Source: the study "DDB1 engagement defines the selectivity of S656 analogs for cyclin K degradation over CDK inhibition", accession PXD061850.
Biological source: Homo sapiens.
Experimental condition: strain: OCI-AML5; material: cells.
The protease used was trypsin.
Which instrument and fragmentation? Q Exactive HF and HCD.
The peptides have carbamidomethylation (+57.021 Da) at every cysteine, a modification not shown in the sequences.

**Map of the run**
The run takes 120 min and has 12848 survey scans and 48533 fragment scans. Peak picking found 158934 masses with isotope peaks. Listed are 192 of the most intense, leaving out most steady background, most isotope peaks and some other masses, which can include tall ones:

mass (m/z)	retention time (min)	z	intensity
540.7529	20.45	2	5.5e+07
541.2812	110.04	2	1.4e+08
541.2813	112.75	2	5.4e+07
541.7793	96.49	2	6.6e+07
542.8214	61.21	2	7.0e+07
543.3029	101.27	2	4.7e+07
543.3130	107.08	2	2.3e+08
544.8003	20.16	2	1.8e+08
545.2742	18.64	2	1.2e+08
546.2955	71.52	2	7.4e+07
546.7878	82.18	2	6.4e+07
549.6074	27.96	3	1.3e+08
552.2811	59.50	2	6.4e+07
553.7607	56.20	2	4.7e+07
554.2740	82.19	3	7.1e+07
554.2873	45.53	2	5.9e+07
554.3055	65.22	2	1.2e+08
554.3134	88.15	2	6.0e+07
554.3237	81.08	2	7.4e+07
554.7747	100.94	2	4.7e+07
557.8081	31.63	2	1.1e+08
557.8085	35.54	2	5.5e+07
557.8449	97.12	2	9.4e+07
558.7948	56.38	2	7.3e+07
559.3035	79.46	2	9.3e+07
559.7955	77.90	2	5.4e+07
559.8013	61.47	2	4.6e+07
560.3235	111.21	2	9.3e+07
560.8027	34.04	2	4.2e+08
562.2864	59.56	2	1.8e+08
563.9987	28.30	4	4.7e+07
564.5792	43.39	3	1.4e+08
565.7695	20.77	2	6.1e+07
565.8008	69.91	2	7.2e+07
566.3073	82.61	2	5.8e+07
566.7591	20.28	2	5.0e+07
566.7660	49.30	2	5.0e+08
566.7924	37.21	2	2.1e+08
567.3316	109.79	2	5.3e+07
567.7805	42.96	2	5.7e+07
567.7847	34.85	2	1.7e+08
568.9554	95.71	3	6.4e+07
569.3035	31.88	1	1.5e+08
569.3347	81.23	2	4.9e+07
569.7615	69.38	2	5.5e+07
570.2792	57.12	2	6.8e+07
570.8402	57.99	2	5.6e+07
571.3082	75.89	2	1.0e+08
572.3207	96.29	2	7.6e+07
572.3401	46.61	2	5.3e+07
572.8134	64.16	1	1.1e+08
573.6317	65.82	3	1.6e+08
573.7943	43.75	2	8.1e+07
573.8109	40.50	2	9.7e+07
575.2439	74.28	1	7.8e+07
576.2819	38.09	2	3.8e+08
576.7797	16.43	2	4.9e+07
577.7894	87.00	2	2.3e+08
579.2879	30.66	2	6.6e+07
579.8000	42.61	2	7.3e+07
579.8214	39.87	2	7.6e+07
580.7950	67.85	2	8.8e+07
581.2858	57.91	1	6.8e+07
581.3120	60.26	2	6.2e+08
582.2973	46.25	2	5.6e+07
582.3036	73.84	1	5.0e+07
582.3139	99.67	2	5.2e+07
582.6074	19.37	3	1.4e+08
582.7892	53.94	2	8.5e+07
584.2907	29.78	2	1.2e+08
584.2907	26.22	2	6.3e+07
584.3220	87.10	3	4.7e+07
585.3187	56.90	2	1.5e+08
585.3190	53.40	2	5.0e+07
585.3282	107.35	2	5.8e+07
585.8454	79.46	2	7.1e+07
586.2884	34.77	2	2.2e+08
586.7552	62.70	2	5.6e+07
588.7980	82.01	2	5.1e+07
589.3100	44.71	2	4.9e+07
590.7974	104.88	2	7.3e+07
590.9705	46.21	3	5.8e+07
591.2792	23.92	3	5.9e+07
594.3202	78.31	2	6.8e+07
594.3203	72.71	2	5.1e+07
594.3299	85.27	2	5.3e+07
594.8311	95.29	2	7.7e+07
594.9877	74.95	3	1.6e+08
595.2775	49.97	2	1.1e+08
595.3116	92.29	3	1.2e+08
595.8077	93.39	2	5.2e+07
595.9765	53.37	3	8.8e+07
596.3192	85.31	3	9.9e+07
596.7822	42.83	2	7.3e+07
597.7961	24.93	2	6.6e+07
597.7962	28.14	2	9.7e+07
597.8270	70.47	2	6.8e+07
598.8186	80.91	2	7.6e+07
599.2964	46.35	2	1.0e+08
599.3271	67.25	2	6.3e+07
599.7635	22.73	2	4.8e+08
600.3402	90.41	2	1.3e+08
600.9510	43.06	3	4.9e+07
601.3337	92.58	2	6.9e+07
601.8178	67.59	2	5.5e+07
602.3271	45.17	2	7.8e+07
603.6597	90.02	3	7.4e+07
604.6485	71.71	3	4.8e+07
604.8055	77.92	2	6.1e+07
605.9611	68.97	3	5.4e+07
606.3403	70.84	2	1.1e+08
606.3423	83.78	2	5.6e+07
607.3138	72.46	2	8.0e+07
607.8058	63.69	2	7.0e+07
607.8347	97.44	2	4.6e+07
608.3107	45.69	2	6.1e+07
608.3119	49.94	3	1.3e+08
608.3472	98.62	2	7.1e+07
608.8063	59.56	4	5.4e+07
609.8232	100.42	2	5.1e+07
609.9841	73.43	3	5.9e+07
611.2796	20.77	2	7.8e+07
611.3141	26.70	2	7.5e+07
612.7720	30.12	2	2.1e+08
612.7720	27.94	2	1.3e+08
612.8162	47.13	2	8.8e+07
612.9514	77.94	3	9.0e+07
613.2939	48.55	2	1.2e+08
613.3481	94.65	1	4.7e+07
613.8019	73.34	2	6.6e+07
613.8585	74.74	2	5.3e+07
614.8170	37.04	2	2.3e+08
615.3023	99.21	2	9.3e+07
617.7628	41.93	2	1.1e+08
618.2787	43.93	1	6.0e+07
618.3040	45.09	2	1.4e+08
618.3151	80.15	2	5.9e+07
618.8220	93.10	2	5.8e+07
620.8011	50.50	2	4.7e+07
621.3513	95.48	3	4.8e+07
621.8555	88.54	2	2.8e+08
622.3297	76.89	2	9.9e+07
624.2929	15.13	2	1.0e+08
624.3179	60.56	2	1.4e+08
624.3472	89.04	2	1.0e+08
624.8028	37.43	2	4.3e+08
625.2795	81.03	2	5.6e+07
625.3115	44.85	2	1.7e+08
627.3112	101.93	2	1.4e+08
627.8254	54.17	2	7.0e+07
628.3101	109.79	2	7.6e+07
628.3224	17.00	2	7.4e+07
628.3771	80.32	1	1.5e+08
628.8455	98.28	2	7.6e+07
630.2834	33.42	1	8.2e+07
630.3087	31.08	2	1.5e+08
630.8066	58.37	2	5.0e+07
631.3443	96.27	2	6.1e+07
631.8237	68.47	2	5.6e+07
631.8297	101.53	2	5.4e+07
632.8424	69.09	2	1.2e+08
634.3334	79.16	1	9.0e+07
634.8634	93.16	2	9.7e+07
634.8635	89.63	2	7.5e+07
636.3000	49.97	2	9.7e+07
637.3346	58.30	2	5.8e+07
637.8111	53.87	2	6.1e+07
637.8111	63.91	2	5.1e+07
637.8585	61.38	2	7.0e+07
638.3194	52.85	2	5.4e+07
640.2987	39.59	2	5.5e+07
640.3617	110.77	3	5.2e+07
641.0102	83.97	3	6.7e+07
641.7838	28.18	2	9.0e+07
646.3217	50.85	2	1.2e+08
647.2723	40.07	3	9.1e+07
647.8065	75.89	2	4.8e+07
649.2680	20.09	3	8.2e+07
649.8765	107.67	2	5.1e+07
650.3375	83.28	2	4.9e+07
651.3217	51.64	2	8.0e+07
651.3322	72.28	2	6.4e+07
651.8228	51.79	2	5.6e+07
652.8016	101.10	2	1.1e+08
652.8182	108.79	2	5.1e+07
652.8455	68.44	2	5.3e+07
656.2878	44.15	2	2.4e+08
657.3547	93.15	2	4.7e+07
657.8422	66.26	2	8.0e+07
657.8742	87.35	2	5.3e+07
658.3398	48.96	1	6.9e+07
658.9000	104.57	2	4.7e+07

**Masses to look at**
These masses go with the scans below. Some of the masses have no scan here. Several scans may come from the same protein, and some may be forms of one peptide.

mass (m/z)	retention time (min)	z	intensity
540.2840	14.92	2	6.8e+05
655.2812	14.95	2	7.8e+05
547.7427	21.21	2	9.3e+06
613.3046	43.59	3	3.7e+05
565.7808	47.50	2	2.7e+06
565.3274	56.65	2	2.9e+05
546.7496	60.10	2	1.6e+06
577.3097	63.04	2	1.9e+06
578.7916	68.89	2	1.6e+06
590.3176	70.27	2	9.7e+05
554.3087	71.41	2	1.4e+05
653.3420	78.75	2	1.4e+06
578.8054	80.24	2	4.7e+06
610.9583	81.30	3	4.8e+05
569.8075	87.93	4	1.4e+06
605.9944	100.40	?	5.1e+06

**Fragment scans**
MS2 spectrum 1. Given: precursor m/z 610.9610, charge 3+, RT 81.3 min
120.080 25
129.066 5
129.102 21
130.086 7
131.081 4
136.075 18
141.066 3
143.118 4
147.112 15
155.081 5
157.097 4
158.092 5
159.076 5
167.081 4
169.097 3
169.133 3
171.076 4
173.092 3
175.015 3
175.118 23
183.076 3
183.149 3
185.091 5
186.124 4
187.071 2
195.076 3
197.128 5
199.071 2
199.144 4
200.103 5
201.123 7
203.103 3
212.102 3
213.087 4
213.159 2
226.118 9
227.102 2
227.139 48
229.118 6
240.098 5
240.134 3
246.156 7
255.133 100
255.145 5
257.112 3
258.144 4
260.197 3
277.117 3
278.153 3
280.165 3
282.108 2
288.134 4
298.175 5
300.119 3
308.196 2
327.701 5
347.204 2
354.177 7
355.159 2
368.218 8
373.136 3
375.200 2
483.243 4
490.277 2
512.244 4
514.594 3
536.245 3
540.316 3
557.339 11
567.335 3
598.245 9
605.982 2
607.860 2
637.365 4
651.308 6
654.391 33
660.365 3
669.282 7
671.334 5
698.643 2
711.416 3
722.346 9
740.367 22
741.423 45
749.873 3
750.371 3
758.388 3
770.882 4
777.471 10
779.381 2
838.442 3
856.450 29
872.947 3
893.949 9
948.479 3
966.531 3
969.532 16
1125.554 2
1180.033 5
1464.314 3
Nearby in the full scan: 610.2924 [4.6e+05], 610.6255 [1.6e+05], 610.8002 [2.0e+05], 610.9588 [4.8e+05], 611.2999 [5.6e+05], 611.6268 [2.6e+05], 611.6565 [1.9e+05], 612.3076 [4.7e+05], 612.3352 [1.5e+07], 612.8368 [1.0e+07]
Possible peptides:
  [Delta:H(2)C(2)]-AQQEDALAQQAFEEAR - 40%
Explained peaks: immonium F = 120.080, y1-NH3 = 158.092, y1 = 175.118, b2 = 226.118, y2 = 246.156, b3 = 354.177, y3 = 375.200, b5 = 598.245, y5 = 651.308, b6 = 669.282, y6 = 722.346

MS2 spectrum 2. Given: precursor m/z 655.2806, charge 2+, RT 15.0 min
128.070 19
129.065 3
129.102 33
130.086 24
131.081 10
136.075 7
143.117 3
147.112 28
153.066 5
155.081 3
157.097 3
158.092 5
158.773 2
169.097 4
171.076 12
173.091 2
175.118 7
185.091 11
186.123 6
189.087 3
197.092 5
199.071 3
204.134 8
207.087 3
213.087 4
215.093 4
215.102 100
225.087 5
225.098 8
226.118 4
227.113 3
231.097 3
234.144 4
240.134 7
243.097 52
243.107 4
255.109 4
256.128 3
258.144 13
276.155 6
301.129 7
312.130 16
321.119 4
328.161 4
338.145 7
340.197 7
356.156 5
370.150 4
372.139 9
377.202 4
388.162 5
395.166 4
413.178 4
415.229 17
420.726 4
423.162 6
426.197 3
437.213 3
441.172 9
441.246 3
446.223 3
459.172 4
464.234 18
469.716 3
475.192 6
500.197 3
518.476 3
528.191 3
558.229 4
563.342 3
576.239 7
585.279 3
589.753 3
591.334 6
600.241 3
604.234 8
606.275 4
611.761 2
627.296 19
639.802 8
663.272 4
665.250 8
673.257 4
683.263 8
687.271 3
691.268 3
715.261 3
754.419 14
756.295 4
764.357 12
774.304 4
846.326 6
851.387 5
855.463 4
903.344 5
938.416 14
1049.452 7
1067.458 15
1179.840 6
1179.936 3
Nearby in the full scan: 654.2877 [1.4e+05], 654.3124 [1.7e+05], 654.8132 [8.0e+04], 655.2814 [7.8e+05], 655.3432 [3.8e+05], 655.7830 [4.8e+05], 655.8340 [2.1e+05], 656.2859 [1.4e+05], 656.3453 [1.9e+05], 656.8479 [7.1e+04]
Possible peptides:
  [Delta:H(2)C(2)]-SEESSHYSTEK - 85%
Explained peaks: y1-H2O = 129.102, y1-NH3 = 130.086, immonium Y = 136.075, y1 = 147.112, int. ST-H2O = 171.076, int. ST = 189.087, int. SH-H2O = 207.087, int. TE-H2O = 213.087, a2 = 215.102, b2-H2O = 225.087, int. SH = 225.098, int. TE = 231.097, b2 = 243.097, y2-H2O = 258.144, y2 = 276.155, int. HY = 301.129, int. SSH = 312.130, int. SHY-H2O = 370.150, b3 = 372.139, y3 = 377.202, int. SHY = 388.162, y7++ = 426.197, int. ESSH = 441.172, y4-H2O = 446.223, b4 = 459.172, y4 = 464.234, y8++ = 469.716, int. SSHY = 475.192, b5-H2O = 528.191, y10-H2O++ = 589.753, y5 = 627.296, b6-H2O = 665.250, b6 = 683.263, y6 = 764.357, b7 = 846.326, y7 = 851.387, y8 = 938.416, y9-H2O = 1049.452, y9 = 1067.458

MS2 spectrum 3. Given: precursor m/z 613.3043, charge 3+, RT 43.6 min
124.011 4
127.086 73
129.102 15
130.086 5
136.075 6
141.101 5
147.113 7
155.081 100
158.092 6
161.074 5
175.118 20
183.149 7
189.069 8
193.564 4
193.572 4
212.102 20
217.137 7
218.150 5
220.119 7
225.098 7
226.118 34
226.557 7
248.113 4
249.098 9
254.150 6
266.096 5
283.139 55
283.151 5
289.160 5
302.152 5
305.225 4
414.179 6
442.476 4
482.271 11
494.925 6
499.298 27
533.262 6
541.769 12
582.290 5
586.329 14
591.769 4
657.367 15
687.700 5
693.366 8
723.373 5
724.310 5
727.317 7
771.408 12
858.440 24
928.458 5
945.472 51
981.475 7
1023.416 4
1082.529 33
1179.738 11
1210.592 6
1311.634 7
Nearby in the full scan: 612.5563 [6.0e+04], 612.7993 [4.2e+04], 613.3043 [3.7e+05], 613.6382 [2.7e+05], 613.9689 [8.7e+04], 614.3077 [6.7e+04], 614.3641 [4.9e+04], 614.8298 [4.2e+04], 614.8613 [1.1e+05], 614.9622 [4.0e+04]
Possible peptides:
  [Delta:H(2)C(2)]-AGAGMITQHSSNASPINR - 90%
Explained peaks: a2 = 127.086, b2 = 155.081, y1-NH3 = 158.092, int. GM-CO = 161.074, y1 = 175.118, int. GM = 189.069, int. HS = 225.098, b3 = 226.118, b4 = 283.139, y2 = 289.160, int. GMI = 302.152, b5 = 414.179, y4-NH3 = 482.271, y4 = 499.298, y10++ = 541.769, y5 = 586.329, y6 = 657.367, y7 = 771.408, y8 = 858.440, y9 = 945.472, y10 = 1082.529, y11 = 1210.592, y12 = 1311.634

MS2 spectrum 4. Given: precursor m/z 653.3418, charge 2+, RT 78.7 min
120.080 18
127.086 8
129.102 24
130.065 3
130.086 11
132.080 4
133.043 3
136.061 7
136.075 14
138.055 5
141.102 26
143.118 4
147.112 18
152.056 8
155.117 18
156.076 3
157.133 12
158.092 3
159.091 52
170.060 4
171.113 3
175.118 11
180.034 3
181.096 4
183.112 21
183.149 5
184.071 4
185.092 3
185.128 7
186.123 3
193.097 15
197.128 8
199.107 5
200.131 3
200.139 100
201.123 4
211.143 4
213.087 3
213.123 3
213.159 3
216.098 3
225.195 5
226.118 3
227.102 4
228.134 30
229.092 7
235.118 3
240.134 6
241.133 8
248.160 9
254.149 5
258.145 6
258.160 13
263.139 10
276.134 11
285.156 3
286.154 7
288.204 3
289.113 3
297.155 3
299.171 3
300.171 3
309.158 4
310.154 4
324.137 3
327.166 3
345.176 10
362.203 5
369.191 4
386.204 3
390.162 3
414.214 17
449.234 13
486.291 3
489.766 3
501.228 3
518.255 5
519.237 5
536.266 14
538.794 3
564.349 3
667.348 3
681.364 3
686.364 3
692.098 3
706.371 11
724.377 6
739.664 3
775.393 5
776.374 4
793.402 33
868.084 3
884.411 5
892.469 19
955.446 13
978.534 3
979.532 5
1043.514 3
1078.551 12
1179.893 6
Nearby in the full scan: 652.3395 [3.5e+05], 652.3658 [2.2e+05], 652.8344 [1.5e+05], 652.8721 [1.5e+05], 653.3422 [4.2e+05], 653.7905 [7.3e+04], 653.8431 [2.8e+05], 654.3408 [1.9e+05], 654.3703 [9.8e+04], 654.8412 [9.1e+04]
Possible peptides:
  NIWVSGLSSNTK - 99%
Explained peaks: y1-H2O = 129.102, y1-NH3 = 130.086, int. GL-CO = 143.118, y1 = 147.112, immonium W = 159.091, int. GL = 171.113, int. LS-H2O = 183.112, a2 = 200.139, int. LS = 201.123, int. NT = 216.098, b2 = 228.134, int. SGL-H2O = 240.134, y2 = 248.160, int. SGL = 258.145, int. WV-CO = 258.160, int. WV = 286.154, int. SSN = 289.113, int. IW = 300.171, y3-NH3 = 345.176, y3 = 362.203, int. SSNT = 390.162, b3 = 414.214, y4 = 449.234, y5-H2O = 518.255, y5-NH3 = 519.237, y5 = 536.266, y7 = 706.371, y8-H2O = 775.393, y8-NH3 = 776.374, y8 = 793.402, y9 = 892.469, y10 = 1078.551

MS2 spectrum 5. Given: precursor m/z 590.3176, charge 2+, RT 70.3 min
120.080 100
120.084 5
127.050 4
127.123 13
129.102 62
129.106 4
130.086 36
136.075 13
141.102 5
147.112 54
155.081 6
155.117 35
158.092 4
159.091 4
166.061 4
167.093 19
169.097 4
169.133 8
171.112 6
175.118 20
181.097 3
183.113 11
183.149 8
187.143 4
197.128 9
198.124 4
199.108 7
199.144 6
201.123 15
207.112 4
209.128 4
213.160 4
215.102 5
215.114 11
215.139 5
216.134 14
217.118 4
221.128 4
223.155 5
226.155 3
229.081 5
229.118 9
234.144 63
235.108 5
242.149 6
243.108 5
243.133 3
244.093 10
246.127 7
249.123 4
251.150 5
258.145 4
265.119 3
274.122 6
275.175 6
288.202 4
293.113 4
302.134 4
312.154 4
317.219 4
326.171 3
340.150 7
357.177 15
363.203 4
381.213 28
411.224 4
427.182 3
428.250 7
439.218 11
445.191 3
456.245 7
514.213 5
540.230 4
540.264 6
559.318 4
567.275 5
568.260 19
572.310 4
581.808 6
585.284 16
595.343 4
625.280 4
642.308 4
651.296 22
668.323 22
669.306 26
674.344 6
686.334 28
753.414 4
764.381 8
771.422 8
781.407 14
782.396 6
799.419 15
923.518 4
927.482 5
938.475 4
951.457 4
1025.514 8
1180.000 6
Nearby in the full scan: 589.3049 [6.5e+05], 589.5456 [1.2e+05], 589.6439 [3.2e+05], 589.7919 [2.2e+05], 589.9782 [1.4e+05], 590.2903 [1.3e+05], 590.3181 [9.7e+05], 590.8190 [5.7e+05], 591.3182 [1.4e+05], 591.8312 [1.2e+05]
Possible peptides:
  [Delta:H(2)C(2)]-KSDVETIFSK - 90%
Explained peaks: immonium F = 120.080, a1 = 127.123, y1-H2O = 129.102, y1-NH3 = 130.086, y1 = 147.112, b1 = 155.117, int. TI-CO = 187.143, int. TI-H2O = 197.128, int. VE-CO = 201.123, int. FS-CO = 207.112, int. DV = 215.102, int. TI = 215.139, y2-H2O = 216.134, y2-NH3 = 217.118, int. VE = 229.118, y2 = 234.144, int. FS = 235.108, b2 = 242.149, int. SDV = 302.134, b3-NH3 = 340.150, b3 = 357.177, y3-H2O = 363.203, y3 = 381.213, a4 = 428.250, b4-NH3 = 439.218, int. DVET = 445.191, b4 = 456.245, b5-H2O = 567.275, b5-NH3 = 568.260, parent-NH3++ = 581.808, b5 = 585.284, y5 = 595.343, b6-H2O = 668.323, b6-NH3 = 669.306, b6 = 686.334, a7 = 771.422, b7-H2O = 781.407, b7-NH3 = 782.396, b7 = 799.419, y8 = 938.475, y9 = 1025.514

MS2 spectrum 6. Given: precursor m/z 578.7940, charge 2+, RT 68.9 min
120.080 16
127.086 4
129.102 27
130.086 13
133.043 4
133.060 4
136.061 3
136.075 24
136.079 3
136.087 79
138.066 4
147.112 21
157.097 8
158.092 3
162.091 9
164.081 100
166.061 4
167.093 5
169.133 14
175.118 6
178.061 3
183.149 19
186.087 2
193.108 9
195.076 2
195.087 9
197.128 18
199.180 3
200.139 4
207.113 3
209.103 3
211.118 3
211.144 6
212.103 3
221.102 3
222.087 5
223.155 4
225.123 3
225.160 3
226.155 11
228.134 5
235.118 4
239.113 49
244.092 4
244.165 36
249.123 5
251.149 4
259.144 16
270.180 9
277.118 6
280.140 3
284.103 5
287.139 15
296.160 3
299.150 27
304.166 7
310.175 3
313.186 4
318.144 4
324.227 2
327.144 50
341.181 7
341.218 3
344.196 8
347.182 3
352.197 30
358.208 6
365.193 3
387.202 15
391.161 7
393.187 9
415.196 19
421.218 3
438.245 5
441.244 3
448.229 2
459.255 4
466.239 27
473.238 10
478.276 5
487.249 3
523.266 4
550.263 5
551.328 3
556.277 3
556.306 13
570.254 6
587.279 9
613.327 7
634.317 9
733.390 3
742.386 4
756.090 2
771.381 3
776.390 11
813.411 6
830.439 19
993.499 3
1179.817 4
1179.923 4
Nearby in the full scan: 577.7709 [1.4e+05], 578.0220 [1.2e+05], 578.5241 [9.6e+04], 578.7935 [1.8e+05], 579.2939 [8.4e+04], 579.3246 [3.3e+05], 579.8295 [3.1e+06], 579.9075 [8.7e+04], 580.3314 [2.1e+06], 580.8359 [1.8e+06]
Possible peptides:
  [Delta:H(2)C(2)]-HYPVFENPK - 90%
Explained peaks: immonium F = 120.080, y1-H2O = 129.102, y1-NH3 = 130.086, immonium Y = 136.075, a1 = 136.087, y1 = 147.112, b1 = 164.081, int. PV-CO = 169.133, int. PV = 197.128, int. NP = 212.103, y2-H2O = 226.155, int. EN = 244.092, y2 = 244.165, int. FE-CO = 249.123, int. FE = 277.118, a2 = 299.150, b2 = 327.144, y3-NH3 = 341.181, int. PVF = 344.196, y3 = 358.208, int. FEN = 391.161, int. PVFE = 473.238, y4 = 487.249, b4 = 523.266, int. PVFEN = 587.279, y5 = 634.317, y6 = 733.390, y7-NH3 = 813.411, y7 = 830.439, y8 = 993.499

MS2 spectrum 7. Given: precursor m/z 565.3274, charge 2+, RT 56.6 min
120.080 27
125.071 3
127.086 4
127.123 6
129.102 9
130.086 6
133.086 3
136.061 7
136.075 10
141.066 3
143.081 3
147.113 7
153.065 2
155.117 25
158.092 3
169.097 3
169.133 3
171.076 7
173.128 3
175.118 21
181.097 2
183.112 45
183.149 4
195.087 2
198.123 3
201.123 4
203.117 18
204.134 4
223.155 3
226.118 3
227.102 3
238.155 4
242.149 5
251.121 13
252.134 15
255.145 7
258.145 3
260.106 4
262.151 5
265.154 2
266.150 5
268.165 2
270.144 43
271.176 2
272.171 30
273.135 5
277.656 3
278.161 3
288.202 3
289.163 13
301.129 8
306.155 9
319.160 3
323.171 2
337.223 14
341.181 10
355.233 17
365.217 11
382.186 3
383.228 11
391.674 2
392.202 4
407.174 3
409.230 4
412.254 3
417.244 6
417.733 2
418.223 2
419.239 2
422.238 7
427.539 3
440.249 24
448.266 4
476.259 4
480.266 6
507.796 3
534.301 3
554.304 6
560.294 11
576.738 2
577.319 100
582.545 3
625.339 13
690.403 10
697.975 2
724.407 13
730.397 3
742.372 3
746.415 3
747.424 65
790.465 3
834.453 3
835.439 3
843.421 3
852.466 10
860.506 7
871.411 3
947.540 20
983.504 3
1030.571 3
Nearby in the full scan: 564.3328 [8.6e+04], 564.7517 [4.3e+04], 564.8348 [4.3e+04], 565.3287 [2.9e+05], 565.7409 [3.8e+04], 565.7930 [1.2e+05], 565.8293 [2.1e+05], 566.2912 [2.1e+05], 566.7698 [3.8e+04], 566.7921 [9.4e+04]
Possible peptides:
  [Delta:H(2)C(2)]-VGSLGLPAHPR - 85%
Explained peaks: a2 = 155.117, y1-NH3 = 158.092, int. PA = 169.097, int. SL-CO = 173.128, y1 = 175.118, b2 = 183.112, int. SL = 201.123, a3 = 242.149, b3-H2O = 252.134, y2-NH3 = 255.145, int. GSL = 258.145, int. GLP = 268.165, b3 = 270.144, y2 = 272.171, y5++ = 289.163, int. PAH = 306.155, a4 = 355.233, b4-H2O = 365.217, b4 = 383.228, y3-NH3 = 392.202, y3 = 409.230, a5 = 412.254, int. LPAH = 419.239, b5-H2O = 422.238, b5 = 440.249, y4 = 480.266, y5-NH3 = 560.294, y5 = 577.319, y6 = 690.403, y7-NH3 = 730.397, y7 = 747.424, y8 = 860.506, y9 = 947.540

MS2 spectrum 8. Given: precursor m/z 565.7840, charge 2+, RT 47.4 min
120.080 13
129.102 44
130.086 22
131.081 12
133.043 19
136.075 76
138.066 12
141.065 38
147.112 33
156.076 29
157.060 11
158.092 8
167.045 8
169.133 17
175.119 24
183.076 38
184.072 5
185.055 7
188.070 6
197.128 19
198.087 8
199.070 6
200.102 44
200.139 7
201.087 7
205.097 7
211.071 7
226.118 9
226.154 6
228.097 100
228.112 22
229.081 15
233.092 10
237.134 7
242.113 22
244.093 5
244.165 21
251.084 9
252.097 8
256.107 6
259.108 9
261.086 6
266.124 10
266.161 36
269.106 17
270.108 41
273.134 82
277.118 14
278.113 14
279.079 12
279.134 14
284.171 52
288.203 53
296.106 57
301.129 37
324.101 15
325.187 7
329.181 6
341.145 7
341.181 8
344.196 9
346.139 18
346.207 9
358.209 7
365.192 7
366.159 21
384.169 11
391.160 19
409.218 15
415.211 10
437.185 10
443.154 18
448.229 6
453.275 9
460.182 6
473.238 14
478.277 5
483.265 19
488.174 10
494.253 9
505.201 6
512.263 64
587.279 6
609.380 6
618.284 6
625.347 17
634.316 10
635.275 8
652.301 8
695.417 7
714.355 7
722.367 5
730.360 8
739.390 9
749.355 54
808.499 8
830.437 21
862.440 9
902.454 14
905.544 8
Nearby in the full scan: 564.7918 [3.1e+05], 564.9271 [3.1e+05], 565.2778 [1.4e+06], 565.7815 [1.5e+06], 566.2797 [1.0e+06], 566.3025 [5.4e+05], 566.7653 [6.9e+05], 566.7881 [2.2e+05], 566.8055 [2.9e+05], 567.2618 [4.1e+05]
Compared with scan 6, this peptide measures about 26.02 Da lighter. Recurring here: that scan's y1, y2, y3, y5 and y7. Shifted by that mass: scan 6's b2 to 301.129.
Possible peptides:
  HYPVFENPK - 98%
Explained peaks: immonium F = 120.080, y1-H2O = 129.102, y1-NH3 = 130.086, immonium Y = 136.075, y1 = 147.112, y2-H2O = 226.154, y2 = 244.165, a2 = 273.134, b2 = 301.129, y3-NH3 = 341.181, y3 = 358.209, y5 = 634.316, y7 = 830.437
Probably co-isolated: CYLLVHQAK [z=2] - b2 = 324.101, y3 = 346.207, b3 = 437.185, y4 = 483.265, y6 = 695.417, y7 = 808.499

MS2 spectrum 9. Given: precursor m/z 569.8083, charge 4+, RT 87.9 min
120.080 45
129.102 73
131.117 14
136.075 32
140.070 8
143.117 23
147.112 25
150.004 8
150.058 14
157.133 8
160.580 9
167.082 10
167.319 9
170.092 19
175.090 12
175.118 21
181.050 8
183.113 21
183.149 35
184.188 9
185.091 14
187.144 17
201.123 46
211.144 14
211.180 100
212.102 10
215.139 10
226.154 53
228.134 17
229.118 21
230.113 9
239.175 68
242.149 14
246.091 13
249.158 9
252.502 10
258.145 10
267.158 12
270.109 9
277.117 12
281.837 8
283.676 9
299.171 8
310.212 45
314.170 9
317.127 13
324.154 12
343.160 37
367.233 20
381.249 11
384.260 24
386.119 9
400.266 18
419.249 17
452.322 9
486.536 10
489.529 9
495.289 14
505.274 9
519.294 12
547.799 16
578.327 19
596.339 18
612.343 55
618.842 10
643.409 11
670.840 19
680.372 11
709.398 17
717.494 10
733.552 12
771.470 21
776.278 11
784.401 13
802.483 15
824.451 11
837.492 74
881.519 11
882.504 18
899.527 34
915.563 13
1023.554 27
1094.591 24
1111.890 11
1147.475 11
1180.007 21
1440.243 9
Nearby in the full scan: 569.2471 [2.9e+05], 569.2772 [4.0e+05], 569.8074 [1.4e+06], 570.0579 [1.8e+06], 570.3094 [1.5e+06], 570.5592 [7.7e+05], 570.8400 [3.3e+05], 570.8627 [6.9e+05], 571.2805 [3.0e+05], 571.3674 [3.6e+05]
Possible peptides:
  [Delta:H(2)C(2)]-VLAGQTLDINMAGEPKPDRPK - 90%
Explained peaks: y1-H2O = 129.102, y1 = 147.112, a2 = 211.180, y2-H2O = 226.154, b2 = 239.175, int. LAG = 242.149, b3 = 310.212, int. NMA = 317.127, int. DIN = 343.160, b4 = 367.233, y3 = 400.266, y7++ = 419.249, b5 = 495.289, y10++ = 547.799, b6-H2O = 578.327, b6 = 596.339, y5 = 612.343, y14++ = 784.401, b8 = 824.451, y7 = 837.492, y9 = 1023.554, y10 = 1094.591

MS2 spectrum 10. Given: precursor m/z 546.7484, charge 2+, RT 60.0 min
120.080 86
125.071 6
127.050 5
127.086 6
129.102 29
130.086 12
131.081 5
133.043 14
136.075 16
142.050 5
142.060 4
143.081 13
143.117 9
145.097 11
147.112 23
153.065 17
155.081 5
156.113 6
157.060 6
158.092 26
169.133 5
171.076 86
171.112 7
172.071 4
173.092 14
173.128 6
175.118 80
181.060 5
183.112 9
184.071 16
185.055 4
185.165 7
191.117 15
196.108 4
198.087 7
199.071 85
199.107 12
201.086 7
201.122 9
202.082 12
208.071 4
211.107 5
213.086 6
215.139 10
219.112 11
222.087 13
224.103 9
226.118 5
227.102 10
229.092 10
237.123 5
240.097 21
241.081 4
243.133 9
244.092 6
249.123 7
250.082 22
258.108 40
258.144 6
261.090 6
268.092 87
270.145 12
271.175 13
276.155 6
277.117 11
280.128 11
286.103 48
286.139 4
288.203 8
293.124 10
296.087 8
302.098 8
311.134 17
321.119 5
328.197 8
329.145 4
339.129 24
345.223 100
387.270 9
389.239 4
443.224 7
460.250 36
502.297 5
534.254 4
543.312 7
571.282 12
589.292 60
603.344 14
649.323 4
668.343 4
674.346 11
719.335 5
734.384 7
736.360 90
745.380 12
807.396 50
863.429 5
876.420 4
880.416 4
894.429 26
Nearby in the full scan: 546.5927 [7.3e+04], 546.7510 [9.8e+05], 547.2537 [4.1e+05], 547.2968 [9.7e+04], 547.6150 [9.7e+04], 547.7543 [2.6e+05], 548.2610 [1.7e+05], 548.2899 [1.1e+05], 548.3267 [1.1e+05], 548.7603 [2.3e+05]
Possible peptides:
  [Delta:H(2)C(2)]-DGSAFEDGLR - 90%
Explained peaks: immonium F = 120.080, b1 = 142.050, int. GL-CO = 143.117, y1-NH3 = 158.092, a2 = 171.076, int. GL = 171.112, y1 = 175.118, b2-H2O = 181.060, int. AF-CO = 191.117, b2 = 199.071, int. AF = 219.112, int. FE-CO = 249.123, a3 = 258.108, b3-H2O = 268.092, y2-NH3 = 271.175, int. FE = 277.117, b3 = 286.103, int. DGL = 286.139, y2 = 288.203, int. EDG = 302.098, y3-NH3 = 328.197, b4-H2O = 339.129, y3 = 345.223, y4-NH3 = 443.224, y4 = 460.250, y5-H2O = 571.282, y5 = 589.292, y6-NH3 = 719.335, y6 = 736.360, y7 = 807.396, y8-H2O = 876.420, y8 = 894.429

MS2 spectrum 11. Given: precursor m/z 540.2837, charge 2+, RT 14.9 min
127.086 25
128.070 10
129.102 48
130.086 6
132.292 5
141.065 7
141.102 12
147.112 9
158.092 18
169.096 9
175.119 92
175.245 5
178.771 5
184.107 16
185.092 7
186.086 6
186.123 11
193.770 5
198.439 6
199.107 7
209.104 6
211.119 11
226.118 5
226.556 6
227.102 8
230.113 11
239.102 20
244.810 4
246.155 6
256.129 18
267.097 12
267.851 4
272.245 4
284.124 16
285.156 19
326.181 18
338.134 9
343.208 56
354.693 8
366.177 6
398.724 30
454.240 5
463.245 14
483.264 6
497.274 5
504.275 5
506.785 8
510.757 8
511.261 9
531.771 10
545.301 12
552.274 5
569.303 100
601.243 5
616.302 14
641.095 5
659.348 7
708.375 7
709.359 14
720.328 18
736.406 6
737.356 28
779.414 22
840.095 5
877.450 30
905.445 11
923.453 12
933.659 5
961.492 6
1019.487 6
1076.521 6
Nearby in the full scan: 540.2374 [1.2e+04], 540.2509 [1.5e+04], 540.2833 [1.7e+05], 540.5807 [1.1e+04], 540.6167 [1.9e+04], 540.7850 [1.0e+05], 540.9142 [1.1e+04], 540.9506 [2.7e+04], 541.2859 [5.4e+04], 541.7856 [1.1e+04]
Possible peptides:
  [Delta:H(2)C(2)]-QEARPEPAR - 90%
Explained peaks: a1 = 127.086, int. PA-CO = 141.102, y1-NH3 = 158.092, int. PA = 169.096, y1 = 175.119, int. PE-CO = 199.107, int. PE = 227.102, y2 = 246.155, a2 = 256.129, b2-NH3 = 267.097, b2 = 284.124, y5++ = 285.156, y3-NH3 = 326.181, b3-NH3 = 338.134, y3 = 343.208, y6-NH3++ = 354.693, y7++ = 398.724, y4-H2O = 454.240, y8++ = 463.245, a4 = 483.264, b4 = 511.261, parent-NH3++ = 531.771, y5-NH3 = 552.274, y5 = 569.303, y6-NH3 = 708.375, a6 = 709.359, b6-NH3 = 720.328, b6 = 737.356, y7-NH3 = 779.414, a8 = 877.450, b8 = 905.445

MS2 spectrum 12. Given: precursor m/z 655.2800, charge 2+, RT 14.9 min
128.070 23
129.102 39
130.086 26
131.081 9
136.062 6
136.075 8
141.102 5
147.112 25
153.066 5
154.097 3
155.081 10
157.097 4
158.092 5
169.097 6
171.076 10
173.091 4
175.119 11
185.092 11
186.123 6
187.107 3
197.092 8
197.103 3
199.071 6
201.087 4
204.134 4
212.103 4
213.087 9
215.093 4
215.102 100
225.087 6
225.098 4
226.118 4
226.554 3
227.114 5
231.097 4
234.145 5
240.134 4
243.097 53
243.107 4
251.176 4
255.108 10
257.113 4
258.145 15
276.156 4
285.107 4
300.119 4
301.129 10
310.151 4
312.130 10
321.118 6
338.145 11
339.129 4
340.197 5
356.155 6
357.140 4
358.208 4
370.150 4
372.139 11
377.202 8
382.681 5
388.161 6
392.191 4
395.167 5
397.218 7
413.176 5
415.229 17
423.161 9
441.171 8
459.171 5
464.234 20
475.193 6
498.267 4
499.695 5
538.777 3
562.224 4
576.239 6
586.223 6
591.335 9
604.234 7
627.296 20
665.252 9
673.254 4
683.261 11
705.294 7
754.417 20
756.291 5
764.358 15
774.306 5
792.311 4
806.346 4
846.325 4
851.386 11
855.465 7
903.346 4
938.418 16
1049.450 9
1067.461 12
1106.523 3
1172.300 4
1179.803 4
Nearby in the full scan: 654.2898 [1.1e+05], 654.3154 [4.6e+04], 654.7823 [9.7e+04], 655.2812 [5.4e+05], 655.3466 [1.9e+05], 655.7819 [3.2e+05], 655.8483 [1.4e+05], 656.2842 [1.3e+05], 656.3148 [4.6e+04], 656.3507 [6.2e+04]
Same precursor as scan 2 and at about the same time. Shared peaks include that scan's y2, y3, y4, y5, y6, y7, y8 and y9.
Possible peptides:
  [Delta:H(2)C(2)]-SEESSHYSTEK - 85%
Explained peaks: y1-H2O = 129.102, y1-NH3 = 130.086, immonium Y = 136.075, y1 = 147.112, int. SH-CO = 197.103, int. TE-H2O = 213.087, a2 = 215.102, b2-H2O = 225.087, int. SH = 225.098, int. TE = 231.097, b2 = 243.097, y2-H2O = 258.145, y2 = 276.156, int. HY = 301.129, int. SSH = 312.130, int. SHY-H2O = 370.150, b3 = 372.139, y3 = 377.202, y6++ = 382.681, int. SHY = 388.161, int. ESSH = 441.171, b4 = 459.171, y4 = 464.234, int. SSHY = 475.193, y5 = 627.296, b6-H2O = 665.252, b6 = 683.261, y6 = 764.358, b7 = 846.325, y7 = 851.386, y8 = 938.418, y9-H2O = 1049.450, y9 = 1067.461

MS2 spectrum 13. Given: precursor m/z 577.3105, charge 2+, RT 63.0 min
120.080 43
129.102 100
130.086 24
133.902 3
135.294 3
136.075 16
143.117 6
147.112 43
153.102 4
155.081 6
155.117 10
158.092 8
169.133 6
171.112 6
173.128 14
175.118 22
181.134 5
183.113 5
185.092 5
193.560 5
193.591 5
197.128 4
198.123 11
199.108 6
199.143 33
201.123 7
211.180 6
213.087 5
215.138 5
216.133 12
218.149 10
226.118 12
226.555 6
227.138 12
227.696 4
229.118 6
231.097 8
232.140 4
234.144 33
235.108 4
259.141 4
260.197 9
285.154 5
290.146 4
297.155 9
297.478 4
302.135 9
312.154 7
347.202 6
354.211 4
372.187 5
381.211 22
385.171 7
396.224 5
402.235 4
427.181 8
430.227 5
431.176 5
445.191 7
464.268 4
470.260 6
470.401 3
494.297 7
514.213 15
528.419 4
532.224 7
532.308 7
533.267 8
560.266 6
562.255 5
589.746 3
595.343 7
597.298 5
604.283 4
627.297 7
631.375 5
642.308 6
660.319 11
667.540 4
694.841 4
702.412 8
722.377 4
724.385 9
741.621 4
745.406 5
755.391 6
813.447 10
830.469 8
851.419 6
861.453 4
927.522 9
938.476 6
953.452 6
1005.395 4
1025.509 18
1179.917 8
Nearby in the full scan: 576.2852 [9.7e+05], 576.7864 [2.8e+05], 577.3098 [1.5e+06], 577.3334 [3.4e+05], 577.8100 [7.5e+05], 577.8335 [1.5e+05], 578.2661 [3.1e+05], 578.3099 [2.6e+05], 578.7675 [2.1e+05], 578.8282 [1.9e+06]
Compared with scan 5, this peptide measures about 26.01 Da lighter. Recurring here: that scan's y1, y2, y3, y5, y8 and y9. Shifted by that mass: that scan's b2 to 216.133, b4 to 430.227, b6 to 660.319.
Possible peptides:
  KSDVETIFSK - 99%
Explained peaks: immonium F = 120.080, y1-H2O = 129.102, y1-NH3 = 130.086, y1 = 147.112, b2-H2O = 198.123, b2-NH3 = 199.108, b2 = 216.133, y2 = 234.144, int. SDV = 302.135, y3 = 381.211, a4 = 402.235, b4 = 430.227, int. SDVE = 431.176, int. DVET = 445.191, y4 = 494.297, y5 = 595.343, b6-H2O = 642.308, b6 = 660.319, y6 = 724.385, b7-H2O = 755.391, y8 = 938.476, y9 = 1025.509

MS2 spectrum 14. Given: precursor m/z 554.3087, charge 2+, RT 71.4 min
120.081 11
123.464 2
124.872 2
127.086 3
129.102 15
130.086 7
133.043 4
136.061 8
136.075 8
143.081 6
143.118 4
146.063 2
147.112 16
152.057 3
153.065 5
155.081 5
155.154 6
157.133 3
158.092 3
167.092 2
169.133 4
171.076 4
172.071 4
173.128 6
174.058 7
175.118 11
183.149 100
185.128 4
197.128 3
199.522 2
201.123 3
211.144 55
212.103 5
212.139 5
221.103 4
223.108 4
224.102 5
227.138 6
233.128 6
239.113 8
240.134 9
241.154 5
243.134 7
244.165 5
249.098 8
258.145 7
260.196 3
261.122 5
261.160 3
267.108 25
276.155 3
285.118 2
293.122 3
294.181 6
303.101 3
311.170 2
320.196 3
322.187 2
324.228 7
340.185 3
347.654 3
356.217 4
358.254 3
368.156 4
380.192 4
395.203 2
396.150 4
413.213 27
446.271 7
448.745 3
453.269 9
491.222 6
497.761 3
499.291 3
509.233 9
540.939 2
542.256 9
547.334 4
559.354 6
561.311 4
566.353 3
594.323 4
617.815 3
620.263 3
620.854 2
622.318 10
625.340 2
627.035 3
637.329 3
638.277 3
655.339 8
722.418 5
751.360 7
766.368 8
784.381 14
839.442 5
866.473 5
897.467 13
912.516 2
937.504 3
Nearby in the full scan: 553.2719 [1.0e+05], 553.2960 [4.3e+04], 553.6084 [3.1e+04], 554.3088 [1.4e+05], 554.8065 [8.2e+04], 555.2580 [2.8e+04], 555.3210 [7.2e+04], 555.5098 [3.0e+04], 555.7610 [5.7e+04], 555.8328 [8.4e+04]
Possible peptides:
  [Delta:H(2)C(2)]-LALELEHEK - 80%
Explained peaks: y1-H2O = 129.102, y1-NH3 = 130.086, y1 = 147.112, int. AL-CO = 157.133, a2 = 183.149, int. AL = 185.128, b2 = 211.144, int. EH-CO = 239.113, int. LE = 243.134, int. EH-H2O = 249.098, y2-H2O = 258.145, int. EH = 267.108, y2 = 276.155, b3 = 324.228, int. LEL = 356.217, int. LEH = 380.192, y3-H2O = 395.203, int. EHE = 396.150, y3 = 413.213, b4 = 453.269, int. ELEH = 509.233, y4 = 542.256, b5 = 566.353, y5-H2O = 637.329, y5 = 655.339, y6-H2O = 766.368, y6 = 784.381, y7 = 897.467

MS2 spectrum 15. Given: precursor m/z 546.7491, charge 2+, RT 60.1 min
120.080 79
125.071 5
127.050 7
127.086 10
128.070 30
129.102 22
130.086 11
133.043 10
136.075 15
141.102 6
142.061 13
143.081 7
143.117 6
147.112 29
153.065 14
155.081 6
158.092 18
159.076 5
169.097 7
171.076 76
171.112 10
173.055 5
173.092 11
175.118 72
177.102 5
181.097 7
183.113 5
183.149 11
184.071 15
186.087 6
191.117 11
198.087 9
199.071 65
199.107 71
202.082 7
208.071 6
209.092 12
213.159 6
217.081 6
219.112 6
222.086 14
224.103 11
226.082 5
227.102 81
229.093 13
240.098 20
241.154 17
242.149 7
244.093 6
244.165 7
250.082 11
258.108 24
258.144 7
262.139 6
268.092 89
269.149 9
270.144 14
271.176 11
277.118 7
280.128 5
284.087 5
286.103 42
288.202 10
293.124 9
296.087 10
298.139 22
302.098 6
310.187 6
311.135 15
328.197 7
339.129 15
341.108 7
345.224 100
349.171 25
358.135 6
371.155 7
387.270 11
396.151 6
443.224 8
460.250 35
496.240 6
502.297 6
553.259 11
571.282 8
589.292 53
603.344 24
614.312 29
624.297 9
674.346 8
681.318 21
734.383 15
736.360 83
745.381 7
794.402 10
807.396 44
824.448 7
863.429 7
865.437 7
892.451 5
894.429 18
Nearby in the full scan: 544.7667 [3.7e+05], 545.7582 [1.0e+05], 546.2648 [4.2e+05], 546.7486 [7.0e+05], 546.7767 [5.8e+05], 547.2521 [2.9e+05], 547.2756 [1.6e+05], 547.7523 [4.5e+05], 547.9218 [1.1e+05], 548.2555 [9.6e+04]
The same precursor as scan 10 and at about the same time. The peaks in common include scan 10's y1, y2, y3, y4, y5, y6, y7 and y8.
Possible peptides:
  [Delta:H(2)C(2)]-DGSAFEDGLR - 90%
Explained peaks: immonium F = 120.080, int. GL-CO = 143.117, y1-NH3 = 158.092, int. SA = 159.076, a2 = 171.076, int. GL = 171.112, int. DG = 173.055, y1 = 175.118, int. AF-CO = 191.117, b2 = 199.071, int. AF = 219.112, a3 = 258.108, b3-H2O = 268.092, y2-NH3 = 271.176, int. FE = 277.118, int. EDG-H2O = 284.087, b3 = 286.103, y2 = 288.202, int. EDG = 302.098, y3-NH3 = 328.197, b4-H2O = 339.129, y3 = 345.224, y4-NH3 = 443.224, y4 = 460.250, y5-H2O = 571.282, y5 = 589.292, y6 = 736.360, y7 = 807.396, y8 = 894.429

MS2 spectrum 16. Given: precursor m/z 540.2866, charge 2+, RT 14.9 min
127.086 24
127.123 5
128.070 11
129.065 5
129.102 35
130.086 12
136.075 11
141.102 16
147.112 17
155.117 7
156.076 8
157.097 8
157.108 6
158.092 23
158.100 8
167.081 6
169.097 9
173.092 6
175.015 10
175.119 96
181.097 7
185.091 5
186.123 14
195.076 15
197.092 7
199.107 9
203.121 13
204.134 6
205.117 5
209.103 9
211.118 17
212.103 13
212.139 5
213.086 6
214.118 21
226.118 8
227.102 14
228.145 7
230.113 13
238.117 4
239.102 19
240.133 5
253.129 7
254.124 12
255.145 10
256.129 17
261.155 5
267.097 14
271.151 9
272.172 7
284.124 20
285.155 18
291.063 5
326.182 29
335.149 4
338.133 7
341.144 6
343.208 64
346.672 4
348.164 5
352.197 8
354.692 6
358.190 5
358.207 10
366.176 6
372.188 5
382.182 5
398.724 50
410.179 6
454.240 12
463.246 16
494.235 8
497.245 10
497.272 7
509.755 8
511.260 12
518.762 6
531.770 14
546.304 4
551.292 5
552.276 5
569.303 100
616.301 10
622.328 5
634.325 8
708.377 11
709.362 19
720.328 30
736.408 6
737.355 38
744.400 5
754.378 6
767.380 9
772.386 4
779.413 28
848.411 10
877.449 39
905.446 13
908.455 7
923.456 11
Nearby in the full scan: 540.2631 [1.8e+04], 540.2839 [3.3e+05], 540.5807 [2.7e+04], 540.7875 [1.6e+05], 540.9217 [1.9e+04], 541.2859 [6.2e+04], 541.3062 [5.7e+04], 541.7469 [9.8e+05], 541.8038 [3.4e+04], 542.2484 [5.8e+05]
The same precursor as scan 11 and at about the same time. The peaks in common include scan 11's b6, b8, y1, y3, y5, y5++, y7++ and y8++.
Possible peptides:
  [Delta:H(2)C(2)]-QEARPEPAR - 85%
Explained peaks: a1 = 127.086, int. PA-CO = 141.102, y1-H2O = 157.108, y1-NH3 = 158.092, int. PA = 169.097, y1 = 175.119, int. PE-CO = 199.107, int. PE = 227.102, y2-H2O = 228.145, a2 = 256.129, b2-NH3 = 267.097, b2 = 284.124, y5++ = 285.155, y3-NH3 = 326.182, b3-NH3 = 338.133, y3 = 343.208, y6-NH3++ = 354.692, y7++ = 398.724, y4-H2O = 454.240, y8++ = 463.246, b4-NH3 = 494.235, b4 = 511.260, parent-NH3++ = 531.770, y5-H2O = 551.292, y5-NH3 = 552.276, y5 = 569.303, y6-NH3 = 708.377, a6 = 709.362, b6-NH3 = 720.328, b6 = 737.355, y7-NH3 = 779.413, a8 = 877.449, b8 = 905.446, y8-NH3 = 908.455

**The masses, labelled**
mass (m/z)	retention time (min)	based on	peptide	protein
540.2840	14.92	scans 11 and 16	[Delta:H(2)C(2)]-QEARPEPAR	ADAR
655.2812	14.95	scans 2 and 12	[Delta:H(2)C(2)]-SEESSHYSTEK	ADAR
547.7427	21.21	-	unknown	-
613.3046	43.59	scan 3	[Delta:H(2)C(2)]-AGAGMITQHSSNASPINR	SLTM
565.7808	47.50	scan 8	HYPVFENPK	ADAR
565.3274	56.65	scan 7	[Delta:H(2)C(2)]-VGSLGLPAHPR	GOLGA3
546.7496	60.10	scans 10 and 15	[Delta:H(2)C(2)]-DGSAFEDGLR	ADAR
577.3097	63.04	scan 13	KSDVETIFSK	RALY
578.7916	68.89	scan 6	[Delta:H(2)C(2)]-HYPVFENPK	ADAR
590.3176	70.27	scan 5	[Delta:H(2)C(2)]-KSDVETIFSK	RALY
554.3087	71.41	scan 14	[Delta:H(2)C(2)]-LALELEHEK (uncertain)	GOLGA3, if the peptide is right
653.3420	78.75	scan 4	NIWVSGLSSNTK	SLTM
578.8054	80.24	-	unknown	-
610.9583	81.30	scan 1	[Delta:H(2)C(2)]-AQQEDALAQQAFEEAR (only a guess)	CBFB (or a close relative), if the peptide is right
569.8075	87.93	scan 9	[Delta:H(2)C(2)]-VLAGQTLDINMAGEPKPDRPK	RALY
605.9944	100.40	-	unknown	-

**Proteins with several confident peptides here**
- Scans 2, 6, 8, 10, 11, 12, 15 and 16: 4 peptides of Double-stranded RNA-specific adenosine deaminase (ADAR, P55265). These scans cover residues 423-431, 581-591, 988-996 and 1087-1096 of its 1226 residues.
- Scans 3 and 4: 2 peptides of SAFB-like transcription modulator (SLTM, Q9NWH9). These scans cover residues 385-396 and 989-1006 of its 1034 residues.
- Scans 5, 9 and 13: 2 peptides of RNA-binding protein Raly (RALY, Q9UKM9). These scans cover residues 35-44 and 79-99 of its 306 residues.